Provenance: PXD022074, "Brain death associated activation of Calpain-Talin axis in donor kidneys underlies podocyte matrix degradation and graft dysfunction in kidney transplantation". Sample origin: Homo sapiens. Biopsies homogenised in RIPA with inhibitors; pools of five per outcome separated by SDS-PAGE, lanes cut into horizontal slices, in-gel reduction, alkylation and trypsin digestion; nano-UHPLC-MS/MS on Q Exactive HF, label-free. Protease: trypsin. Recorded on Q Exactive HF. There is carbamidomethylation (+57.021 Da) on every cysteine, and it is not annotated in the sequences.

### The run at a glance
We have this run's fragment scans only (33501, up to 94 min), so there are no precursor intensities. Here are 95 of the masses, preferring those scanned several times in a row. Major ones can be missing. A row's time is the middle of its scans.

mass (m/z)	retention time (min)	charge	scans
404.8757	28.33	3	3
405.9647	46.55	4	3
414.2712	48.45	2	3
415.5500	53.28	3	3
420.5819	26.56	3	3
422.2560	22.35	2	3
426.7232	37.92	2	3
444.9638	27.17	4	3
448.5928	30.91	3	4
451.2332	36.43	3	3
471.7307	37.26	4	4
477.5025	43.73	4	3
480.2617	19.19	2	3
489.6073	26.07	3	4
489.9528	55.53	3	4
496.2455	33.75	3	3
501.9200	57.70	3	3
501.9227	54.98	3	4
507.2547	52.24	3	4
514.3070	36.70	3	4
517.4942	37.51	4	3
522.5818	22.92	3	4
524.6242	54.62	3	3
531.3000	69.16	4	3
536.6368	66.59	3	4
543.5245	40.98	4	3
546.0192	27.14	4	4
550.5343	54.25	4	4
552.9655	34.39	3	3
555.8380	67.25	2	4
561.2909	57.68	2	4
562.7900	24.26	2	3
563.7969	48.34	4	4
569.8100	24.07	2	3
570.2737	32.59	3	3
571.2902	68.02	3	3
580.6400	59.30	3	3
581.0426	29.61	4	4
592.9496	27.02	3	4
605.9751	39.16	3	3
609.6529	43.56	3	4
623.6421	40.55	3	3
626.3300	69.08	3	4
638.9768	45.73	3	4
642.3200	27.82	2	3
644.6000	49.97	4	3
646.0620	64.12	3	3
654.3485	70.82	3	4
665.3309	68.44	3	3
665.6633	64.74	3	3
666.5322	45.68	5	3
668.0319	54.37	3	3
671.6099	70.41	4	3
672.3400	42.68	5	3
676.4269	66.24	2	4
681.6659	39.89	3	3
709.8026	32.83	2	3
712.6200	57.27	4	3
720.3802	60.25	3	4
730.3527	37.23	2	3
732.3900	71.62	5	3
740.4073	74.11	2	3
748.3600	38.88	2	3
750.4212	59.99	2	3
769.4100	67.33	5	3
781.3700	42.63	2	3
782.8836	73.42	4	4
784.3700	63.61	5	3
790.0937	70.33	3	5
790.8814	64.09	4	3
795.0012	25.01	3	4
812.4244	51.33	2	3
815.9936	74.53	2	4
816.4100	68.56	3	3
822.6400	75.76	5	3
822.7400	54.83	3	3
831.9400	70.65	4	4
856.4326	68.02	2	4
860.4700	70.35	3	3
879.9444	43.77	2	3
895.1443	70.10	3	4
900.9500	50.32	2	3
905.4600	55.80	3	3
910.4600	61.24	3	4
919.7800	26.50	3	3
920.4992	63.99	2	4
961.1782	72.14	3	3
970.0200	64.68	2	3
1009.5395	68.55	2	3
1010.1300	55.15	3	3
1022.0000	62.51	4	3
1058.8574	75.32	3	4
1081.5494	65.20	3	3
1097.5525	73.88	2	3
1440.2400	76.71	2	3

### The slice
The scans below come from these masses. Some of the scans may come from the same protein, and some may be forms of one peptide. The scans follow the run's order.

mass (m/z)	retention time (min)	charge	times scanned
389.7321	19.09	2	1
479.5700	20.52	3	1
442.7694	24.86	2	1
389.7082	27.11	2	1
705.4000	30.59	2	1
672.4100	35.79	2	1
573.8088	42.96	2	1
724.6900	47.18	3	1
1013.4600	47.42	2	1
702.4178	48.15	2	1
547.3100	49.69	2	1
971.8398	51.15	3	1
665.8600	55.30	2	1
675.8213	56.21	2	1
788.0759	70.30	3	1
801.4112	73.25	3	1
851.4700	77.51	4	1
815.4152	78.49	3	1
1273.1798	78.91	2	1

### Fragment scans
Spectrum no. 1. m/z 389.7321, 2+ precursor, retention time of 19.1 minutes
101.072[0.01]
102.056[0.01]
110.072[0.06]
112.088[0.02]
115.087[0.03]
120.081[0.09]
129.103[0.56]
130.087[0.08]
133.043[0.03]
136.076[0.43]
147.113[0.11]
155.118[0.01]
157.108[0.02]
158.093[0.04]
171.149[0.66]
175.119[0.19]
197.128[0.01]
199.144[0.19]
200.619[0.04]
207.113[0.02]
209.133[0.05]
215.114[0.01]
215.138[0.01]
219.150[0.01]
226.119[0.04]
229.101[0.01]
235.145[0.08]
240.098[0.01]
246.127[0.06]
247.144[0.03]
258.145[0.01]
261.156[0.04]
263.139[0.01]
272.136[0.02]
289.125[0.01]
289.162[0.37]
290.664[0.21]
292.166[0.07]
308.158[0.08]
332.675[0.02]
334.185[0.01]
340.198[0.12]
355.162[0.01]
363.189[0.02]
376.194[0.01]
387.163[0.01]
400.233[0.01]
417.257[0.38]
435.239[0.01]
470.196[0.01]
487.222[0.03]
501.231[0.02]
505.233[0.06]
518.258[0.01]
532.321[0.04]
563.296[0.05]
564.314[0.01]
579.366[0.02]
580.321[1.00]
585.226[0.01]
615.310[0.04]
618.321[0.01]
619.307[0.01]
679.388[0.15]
Matched peaks: 112.09 (immonium R-NH3) | 136.08 (immonium Y) | 157.11 (y1-H2O) | 158.09 (y1-NH3) | 171.15 (a2) | 175.12 (y1) | 199.14 (b2) | 200.62 (y4-NH3²⁺) | 209.13 (y4²⁺) | 215.11 (y2-NH3) | 235.15 (internal-VY-CO) | 263.14 (internal-VY) | 272.14 (y3-NH3) | 289.16 (y3) | 290.66 (y5²⁺) | 292.17 (internal-YK) | 340.20 (y6²⁺) | 400.23 (y4-NH3) | 417.26 (y4) | 563.30 (y5-NH3) | 580.32 (y5) | 679.39 (y6)
What it could be:
1. VVYKGGR 99%

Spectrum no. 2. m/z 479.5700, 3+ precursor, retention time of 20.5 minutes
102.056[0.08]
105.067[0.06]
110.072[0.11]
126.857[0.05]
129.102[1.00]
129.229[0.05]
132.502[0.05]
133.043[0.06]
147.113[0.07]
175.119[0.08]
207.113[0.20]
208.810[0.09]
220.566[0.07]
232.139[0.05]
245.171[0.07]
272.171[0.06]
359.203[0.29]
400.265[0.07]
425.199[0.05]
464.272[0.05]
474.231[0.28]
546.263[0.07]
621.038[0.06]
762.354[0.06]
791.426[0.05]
Matched peaks: 102.06 (a1) | 133.04 (immonium C(cam)) | 175.12 (y1) | 272.17 (y2) | 359.20 (y3) | 425.20 (y7²⁺) | 474.23 (y4) | 546.26 (y9²⁺) | 762.35 (y6)
What it could be:
1. ESKLESCKDSPR selected as M+1 99%

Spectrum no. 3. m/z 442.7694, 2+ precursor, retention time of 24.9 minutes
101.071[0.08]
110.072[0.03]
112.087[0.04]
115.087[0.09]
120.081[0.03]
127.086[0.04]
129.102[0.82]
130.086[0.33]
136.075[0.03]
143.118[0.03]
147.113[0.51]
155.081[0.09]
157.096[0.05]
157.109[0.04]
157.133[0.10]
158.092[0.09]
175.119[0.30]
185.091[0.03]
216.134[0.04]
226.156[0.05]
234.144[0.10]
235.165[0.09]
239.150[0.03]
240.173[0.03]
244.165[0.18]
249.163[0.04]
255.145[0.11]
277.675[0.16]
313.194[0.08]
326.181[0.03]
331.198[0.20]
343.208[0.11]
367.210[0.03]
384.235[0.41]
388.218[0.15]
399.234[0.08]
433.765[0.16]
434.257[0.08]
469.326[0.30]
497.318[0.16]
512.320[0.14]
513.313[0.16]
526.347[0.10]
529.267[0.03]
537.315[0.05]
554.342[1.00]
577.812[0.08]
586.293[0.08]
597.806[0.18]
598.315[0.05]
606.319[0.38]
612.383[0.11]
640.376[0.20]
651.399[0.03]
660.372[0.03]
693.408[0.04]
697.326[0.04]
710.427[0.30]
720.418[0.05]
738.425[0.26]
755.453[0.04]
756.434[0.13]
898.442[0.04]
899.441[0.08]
Matched peaks: 112.09 (immonium R-NH3) | 127.09 (internal-GP-CO) | 129.10 (y1-H2O) | 130.09 (y1-NH3) | 147.11 (y1) | 155.08 (internal-GP) | 157.10 (internal-PS-CO) | 185.09 (internal-PS) | 216.13 (y2-H2O) | 234.14 (y2) | 249.16 (b4²⁺) | 277.68 (b5²⁺) | 331.20 (y3) | 367.21 (b3-NH3) | 384.24 (b3) | 388.22 (y4) | 433.77 (precursor-H2O²⁺) | 434.26 (precursor-NH3²⁺) | 469.33 (a4) | 497.32 (b4) | 526.35 (a5) | 537.32 (b5-NH3) | 554.34 (b5) | 598.32 (y6-NH3) | 651.40 (b6) | 710.43 (y7-H2O) | 720.42 (b7-H2O) | 738.43 (b7)
What it could be:
1. RLNIGPSK 99%

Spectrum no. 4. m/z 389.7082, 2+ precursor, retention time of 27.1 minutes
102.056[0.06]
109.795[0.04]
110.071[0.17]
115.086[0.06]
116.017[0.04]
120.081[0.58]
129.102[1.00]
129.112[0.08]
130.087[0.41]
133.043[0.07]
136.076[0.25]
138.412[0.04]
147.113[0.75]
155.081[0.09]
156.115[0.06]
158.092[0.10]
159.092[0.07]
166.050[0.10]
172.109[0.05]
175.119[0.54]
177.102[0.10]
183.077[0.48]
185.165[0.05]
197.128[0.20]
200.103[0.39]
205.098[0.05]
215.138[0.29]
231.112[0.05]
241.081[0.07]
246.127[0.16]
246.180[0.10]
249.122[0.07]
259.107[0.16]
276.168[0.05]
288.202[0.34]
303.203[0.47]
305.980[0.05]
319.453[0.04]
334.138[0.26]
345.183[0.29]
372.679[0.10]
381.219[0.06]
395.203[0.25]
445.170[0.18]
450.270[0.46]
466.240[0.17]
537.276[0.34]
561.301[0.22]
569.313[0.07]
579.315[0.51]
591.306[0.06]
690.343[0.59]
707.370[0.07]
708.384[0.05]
Matched peaks: 102.06 (immonium E) | 120.08 (immonium F) | 129.10 (y1-H2O) | 130.09 (y1-NH3) | 147.11 (y1) | 172.11 (a2) | 177.10 (internal-FG-CO) | 183.08 (b2-NH3) | 200.10 (b2) | 205.10 (internal-FG) | 246.18 (y2) | 303.20 (y3) | 334.14 (internal-EFG) | 345.18 (y6-H2O²⁺) | 450.27 (y4) | 561.30 (y5-H2O) | 579.32 (y5) | 690.34 (y6-NH3) | 707.37 (y6)
What it could be:
1. AQEFGVK 99%

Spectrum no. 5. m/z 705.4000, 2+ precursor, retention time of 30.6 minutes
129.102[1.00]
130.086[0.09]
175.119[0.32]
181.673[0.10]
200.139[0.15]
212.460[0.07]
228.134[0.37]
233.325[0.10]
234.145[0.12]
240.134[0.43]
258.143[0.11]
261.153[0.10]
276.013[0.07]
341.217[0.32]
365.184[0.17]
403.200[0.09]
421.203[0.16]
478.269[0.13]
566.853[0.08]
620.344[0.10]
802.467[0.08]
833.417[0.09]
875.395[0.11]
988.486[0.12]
Matched peaks: no assignments
What it could be: none found

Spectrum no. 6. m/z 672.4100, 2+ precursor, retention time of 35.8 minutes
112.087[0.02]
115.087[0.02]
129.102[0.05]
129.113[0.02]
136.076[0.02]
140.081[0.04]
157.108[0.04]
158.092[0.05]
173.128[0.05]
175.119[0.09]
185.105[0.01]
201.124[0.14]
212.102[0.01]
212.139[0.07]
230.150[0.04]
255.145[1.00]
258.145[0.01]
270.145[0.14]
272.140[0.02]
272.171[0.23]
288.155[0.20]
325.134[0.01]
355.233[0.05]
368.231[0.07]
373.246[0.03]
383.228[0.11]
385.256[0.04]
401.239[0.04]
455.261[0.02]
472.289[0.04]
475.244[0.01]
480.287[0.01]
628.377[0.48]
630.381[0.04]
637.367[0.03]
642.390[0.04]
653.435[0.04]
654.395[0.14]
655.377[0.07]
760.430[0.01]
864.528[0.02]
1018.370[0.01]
Matched peaks: no assignments
What it could be: not identified

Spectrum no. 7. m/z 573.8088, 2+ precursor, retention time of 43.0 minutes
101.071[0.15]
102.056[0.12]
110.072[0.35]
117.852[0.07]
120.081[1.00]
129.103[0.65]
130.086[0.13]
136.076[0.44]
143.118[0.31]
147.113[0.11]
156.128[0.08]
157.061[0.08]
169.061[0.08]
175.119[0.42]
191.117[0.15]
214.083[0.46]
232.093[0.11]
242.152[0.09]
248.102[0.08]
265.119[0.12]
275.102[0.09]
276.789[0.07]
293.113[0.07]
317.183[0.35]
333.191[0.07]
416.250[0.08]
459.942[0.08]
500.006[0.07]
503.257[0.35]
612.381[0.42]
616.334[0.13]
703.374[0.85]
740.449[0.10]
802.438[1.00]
Matched peaks: 157.06 (b2-H2O) | 175.12 (y1) | 214.08 (b3-H2O) | 232.09 (b3) | 503.26 (y5) | 616.33 (y6) | 703.37 (y7) | 802.44 (y8)
What it could be:
1. SSGIVSLGVGDR 99%

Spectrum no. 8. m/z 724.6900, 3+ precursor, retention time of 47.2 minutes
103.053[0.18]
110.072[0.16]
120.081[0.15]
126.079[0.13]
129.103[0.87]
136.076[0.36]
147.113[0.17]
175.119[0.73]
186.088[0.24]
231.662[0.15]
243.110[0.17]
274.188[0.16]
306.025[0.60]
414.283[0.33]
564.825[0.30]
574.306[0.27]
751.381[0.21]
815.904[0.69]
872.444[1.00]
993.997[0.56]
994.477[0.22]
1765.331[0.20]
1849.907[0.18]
Matched peaks: 175.12 (y1) | 186.09 (b2) | 243.11 (b3) | 414.28 (y7²⁺) | 564.83 (y10²⁺) | 751.38 (y13²⁺) | 815.90 (y14²⁺) | 872.44 (y15²⁺) | 994.00 (y17²⁺)
What it could be:
1. GQGWLEEEDGEDVRGVLKR 90%

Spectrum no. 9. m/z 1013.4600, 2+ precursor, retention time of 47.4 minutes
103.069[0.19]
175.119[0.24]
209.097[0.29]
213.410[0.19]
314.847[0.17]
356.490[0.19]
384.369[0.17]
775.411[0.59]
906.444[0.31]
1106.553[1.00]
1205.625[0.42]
Matched peaks: 175.12 (y1) | 775.41 (y7) | 906.44 (y8) | 1106.55 (y10) | 1205.63 (y11)
What it could be:
1. VGECSCQVSLMLQNSSAR 90%

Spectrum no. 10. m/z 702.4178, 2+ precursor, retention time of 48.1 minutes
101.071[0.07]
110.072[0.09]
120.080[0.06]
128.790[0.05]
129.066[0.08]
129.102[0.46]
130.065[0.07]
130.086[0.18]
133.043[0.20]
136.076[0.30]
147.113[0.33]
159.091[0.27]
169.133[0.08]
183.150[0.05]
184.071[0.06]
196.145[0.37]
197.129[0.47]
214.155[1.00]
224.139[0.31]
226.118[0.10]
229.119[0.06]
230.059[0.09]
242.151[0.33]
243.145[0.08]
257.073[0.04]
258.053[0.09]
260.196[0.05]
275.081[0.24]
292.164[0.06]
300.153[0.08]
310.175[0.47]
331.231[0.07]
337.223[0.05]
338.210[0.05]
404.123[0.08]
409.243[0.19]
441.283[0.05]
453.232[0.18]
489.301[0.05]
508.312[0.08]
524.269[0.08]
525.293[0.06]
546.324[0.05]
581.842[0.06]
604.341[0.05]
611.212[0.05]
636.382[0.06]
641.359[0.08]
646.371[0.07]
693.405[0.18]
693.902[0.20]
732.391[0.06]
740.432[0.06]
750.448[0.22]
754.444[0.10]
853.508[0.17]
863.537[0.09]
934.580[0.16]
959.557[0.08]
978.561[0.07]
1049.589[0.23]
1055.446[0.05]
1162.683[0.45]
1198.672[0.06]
Matched peaks: 101.07 (a1) | 129.10 (y1-H2O) | 130.09 (y1-NH3) | 136.08 (immonium Y) | 147.11 (y1) | 214.16 (a2) | 224.14 (b2-H2O) | 229.12 (internal-ID) | 242.15 (b2) | 243.15 (internal-NK) | 292.16 (y2-H2O) | 300.15 (internal-IDA) | 310.18 (y2) | 337.22 (b3-H2O) | 338.21 (b3-NH3) | 409.24 (y3) | 441.28 (internal-NKVV) | 453.23 (b4-NH3) | 489.30 (b9-H2O²⁺) | 508.31 (y4) | 524.27 (b5-NH3) | 525.29 (y9²⁺) | 581.84 (y10²⁺) | 636.38 (b6-H2O) | 693.41 (precursor-H2O²⁺) | 693.90 (precursor-NH3²⁺) | 750.45 (y6) | 863.54 (y7) | 934.58 (y8) | 978.56 (b9-NH3) | 1049.59 (y9) | 1162.68 (y10)
What it could be:
1. QIIDAINKVVYK 99%

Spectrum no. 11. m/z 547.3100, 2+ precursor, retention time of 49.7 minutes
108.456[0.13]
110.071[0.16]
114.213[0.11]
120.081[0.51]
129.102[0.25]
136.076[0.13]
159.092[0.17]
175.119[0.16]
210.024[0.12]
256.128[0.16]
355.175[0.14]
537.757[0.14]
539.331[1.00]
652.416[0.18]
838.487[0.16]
Matched peaks: 159.09 (immonium W) | 175.12 (y1) | 256.13 (b3) | 355.18 (internal-PAW) | 539.33 (y5) | 652.42 (y6) | 838.49 (y7)
What it could be:
1. SPAWIPVPAR 90%

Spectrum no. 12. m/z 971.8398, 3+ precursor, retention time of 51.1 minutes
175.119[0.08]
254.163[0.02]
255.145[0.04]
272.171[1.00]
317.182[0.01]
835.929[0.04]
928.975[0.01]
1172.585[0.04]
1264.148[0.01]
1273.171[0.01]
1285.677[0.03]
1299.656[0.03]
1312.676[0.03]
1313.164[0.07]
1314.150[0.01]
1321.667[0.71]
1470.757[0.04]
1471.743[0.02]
Matched peaks: 175.12 (y1) | 254.16 (y2-H2O) | 255.15 (y2-NH3) | 272.17 (y2) | 928.98 (b18²⁺) | 1264.15 (b24²⁺) | 1312.68 (b25-H2O²⁺) | 1313.16 (b25-NH3²⁺) | 1321.67 (b25²⁺) | 1470.76 (b15)
What it could be:
1. SSGIVSLGVGDRNIDRTELQTITNDPR 60%

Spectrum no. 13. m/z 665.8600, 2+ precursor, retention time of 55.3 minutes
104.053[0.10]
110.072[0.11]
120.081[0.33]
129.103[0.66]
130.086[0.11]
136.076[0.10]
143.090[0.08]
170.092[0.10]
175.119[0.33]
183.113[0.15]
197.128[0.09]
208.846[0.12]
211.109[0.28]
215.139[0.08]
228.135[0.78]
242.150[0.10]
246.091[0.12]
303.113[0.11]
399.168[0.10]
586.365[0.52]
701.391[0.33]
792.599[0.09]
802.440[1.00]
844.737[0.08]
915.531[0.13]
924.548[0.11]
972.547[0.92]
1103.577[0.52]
Matched peaks: 104.05 (immonium M) | 175.12 (y1) | 197.13 (internal-IT-H2O) | 211.11 (b2-NH3) | 215.14 (internal-IT) | 228.14 (b2) | 242.15 (internal-LQ) | 246.09 (internal-NM) | 303.11 (internal-NMG) | 399.17 (b4-NH3) | 586.37 (y5) | 701.39 (y6) | 802.44 (y7) | 915.53 (y8) | 972.55 (y9) | 1103.58 (y10)
What it could be:
1. LNMGITDLQGLR 99%

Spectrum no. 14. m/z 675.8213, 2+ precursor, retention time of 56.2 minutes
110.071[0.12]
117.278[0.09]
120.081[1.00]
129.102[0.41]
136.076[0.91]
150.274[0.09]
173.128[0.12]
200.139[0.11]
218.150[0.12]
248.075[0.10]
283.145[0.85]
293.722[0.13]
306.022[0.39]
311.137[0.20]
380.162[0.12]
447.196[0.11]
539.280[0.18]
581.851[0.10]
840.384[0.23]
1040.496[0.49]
Matched peaks: 120.08 (immonium F) | 129.10 (y1-H2O) | 136.08 (immonium Y) | 200.14 (y2-H2O) | 218.15 (y2) | 283.15 (a2) | 311.14 (b2) | 380.16 (b3-H2O) | 539.28 (y5) | 840.38 (y7) | 1040.50 (y9)
What it could be:
1. FYSLWDTGYAK 90%

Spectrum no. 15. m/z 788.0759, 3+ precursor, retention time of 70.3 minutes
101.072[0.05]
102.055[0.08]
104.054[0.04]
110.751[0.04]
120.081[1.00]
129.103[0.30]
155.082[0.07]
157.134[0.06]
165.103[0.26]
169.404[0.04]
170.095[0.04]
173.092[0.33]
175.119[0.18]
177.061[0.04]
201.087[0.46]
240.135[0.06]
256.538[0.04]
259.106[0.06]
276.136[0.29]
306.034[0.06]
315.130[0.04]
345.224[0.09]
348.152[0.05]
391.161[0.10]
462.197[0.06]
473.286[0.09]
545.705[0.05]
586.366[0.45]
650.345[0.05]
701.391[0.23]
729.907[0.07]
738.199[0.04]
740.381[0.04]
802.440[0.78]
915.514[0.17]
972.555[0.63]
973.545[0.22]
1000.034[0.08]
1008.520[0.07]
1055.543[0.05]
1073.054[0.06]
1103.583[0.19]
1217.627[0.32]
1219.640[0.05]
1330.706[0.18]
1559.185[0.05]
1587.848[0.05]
Against scan 13, this peptide measures about 1031.50 Da heavier. The peaks in common include that scan's y1, y5, y6, y7, y8, y9 and y10.
Matched peaks: 101.07 (immonium Q) | 102.06 (immonium E) | 104.05 (immonium M) | 120.08 (immonium F) | 173.09 (a2) | 175.12 (y1) | 201.09 (b2) | 276.14 (internal-FQ) | 315.13 (internal-QDA) | 345.22 (y3) | 348.15 (b3) | 391.16 (internal-FQD) | 462.20 (internal-FQDA) | 473.29 (y4) | 586.37 (y5) | 701.39 (y6) | 729.91 (y13²⁺) | 802.44 (y7) | 915.51 (y8) | 972.56 (y9) | 1073.05 (y19-NH3²⁺) | 1103.58 (y10) | 1217.63 (y11) | 1330.71 (y12) | 1587.85 (y14)
What it could be:
1. AEFQDALEKLNMGITDLQGLR 99%

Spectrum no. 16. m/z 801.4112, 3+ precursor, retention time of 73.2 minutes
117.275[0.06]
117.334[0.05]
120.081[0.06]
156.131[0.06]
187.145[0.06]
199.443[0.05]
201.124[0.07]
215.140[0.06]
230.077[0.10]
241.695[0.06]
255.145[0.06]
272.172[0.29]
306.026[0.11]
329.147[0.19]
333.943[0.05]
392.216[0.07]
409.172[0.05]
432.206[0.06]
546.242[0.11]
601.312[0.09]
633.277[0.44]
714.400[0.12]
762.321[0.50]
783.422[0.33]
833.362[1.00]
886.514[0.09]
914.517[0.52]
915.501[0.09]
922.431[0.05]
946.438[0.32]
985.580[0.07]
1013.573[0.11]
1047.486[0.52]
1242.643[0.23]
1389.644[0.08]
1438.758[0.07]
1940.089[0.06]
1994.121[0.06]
Matched peaks: 187.15 (internal-LT-CO) | 201.12 (internal-LS) | 215.14 (internal-LT) | 230.08 (internal-ND) | 255.15 (y2-NH3) | 272.17 (y2) | 329.15 (internal-VND) | 392.22 (b7-H2O²⁺) | 432.21 (y3) | 546.24 (y4) | 601.31 (b5) | 633.28 (y5) | 714.40 (b6) | 762.32 (y6) | 783.42 (b7-H2O) | 833.36 (y7) | 886.51 (a8) | 914.52 (b8) | 946.44 (y8) | 985.58 (a9) | 1013.57 (b9) | 1047.49 (y9) | 1242.64 (b11) | 1389.64 (y12) | 1438.76 (b13-H2O)
What it could be:
1. MRDVVLSIVNDLTIAESNCPR 99%

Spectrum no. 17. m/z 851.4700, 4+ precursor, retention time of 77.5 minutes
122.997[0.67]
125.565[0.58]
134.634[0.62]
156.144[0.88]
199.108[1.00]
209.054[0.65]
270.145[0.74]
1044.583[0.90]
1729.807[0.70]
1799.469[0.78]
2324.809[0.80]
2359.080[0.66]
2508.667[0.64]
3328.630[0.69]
Matched peaks: 199.11 (b2) | 270.15 (b3) | 1044.58 (y10)
What it could be:
1. TPAPATTTSHNPLANILSKVEITPESILSALSK selected as M+1 45%
2. TPAPATTTSHN[Deamidated]PLANILSKVEITPESILSALSK 10%
3. TPAPATTTSHNPLAN[Deamidated]ILSKVEITPESILSALSK 5%
The 1 Da shift has two readings: isotope or deamidation.

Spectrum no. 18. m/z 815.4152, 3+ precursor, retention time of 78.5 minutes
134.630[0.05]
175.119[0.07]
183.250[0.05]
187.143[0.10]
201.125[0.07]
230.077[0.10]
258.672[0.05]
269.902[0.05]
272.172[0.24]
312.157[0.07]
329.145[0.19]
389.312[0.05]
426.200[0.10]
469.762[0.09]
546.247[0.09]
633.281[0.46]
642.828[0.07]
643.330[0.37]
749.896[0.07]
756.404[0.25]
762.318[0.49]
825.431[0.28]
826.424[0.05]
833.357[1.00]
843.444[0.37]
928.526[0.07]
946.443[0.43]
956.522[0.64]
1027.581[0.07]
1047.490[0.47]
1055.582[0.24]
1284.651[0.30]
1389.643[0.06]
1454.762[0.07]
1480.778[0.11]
Against scan 16, the neutral mass is about 42.01 Da heavier. The peaks in common include scan 16's y2, y4, y5, y6, y7, y8, y9 and y12. Moved by the same mass: that scan's b5 to 643.33, b6 to 756.40, b8 to 956.52, b9 to 1055.58, b11 to 1284.65.
Matched peaks: 175.12 (y1) | 201.13 (internal-LS) | 230.08 (internal-ND) | 272.17 (y2) | 329.15 (internal-VND) | 469.76 (b8-H2O²⁺) | 546.25 (y4) | 633.28 (y5) | 642.83 (b11²⁺) | 643.33 (b5) | 749.90 (b13²⁺) | 756.40 (b6) | 762.32 (y6) | 825.43 (b7-H2O) | 826.42 (b7-NH3) | 833.36 (y7) | 843.44 (b7) | 928.53 (a8) | 946.44 (y8) | 956.52 (b8) | 1047.49 (y9) | 1055.58 (b9) | 1284.65 (b11) | 1389.64 (y12) | 1480.78 (b13-H2O)
What it could be:
1. [Delta:H(2)C(2)]-M[Oxidation]RDVVLSIVNDLTIAESNCPR 70%

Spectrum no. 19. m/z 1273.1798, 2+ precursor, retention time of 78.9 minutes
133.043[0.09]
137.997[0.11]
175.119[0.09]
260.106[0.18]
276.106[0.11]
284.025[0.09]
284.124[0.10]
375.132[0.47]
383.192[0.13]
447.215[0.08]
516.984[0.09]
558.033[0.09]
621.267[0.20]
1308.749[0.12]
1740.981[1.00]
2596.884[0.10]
Matched peaks: 133.04 (immonium C(cam)) | 175.12 (y1) | 260.11 (internal-VC) | 375.13 (b3) | 621.27 (b5) | 1308.75 (y12)
What it could be:
1. DVCVFLAPTFSGLTSISTFLLTR 60%

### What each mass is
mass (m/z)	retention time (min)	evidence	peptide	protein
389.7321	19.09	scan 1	VVYKGGR	COL6A3
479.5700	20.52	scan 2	ESKLESCKDSPR selected as M+1	MYLK
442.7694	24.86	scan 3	RLNIGPSK	COL6A3
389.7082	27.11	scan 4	AQEFGVK	RPRD2
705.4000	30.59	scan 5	unknown	-
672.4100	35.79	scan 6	unknown	-
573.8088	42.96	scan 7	SSGIVSLGVGDR	COL6A3
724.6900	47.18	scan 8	GQGWLEEEDGEDVRGVLKR	MYLK
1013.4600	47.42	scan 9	VGECSCQVSLMLQNSSAR	MYLK
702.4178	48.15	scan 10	QIIDAINKVVYK	COL6A3
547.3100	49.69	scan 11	SPAWIPVPAR	SHANK3
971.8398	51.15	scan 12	SSGIVSLGVGDRNIDRTELQTITNDPR (uncertain)	COL6A3, if the peptide is right
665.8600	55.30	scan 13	LNMGITDLQGLR	C4A (or a close relative)
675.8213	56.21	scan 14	FYSLWDTGYAK	STT3B
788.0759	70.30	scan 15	AEFQDALEKLNMGITDLQGLR	C4A (or a close relative)
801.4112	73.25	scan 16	MRDVVLSIVNDLTIAESNCPR	COL6A3
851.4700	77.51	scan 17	TPAPATTTSHNPLANILSKVEITPESILSALSK selected as M+1 (only a guess)	RPRD2, if the peptide is right
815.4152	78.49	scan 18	[Delta:H(2)C(2)]-M[Oxidation]RDVVLSIVNDLTIAESNCPR (uncertain)	COL6A3, if the peptide is right
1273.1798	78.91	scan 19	DVCVFLAPTFSGLTSISTFLLTR (uncertain)	STT3B, if the peptide is right

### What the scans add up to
- Scans 1, 3, 7, 10 and 16: 5 peptides of Collagen alpha-3(VI) chain (COL6A3, P12111). These scans cover residues 1465-1472, 1565-1576, 1701-1715 and 2421-2441 of its 3177 residues. Scans 12 and 18 may belong here too.
- Scans 2, 8 and 9: 3 peptides of Myosin light chain kinase, smooth muscle (MYLK, Q15746). These scans cover residues 319-330, 800-817 and 857-875 of its 1914 residues.
- Scans 13 and 15: 2 peptides of Complement C4-A (C4A, P0C0L4). These scans cover residues 317-337 of its 1744 residues. Each could also come from a close relative.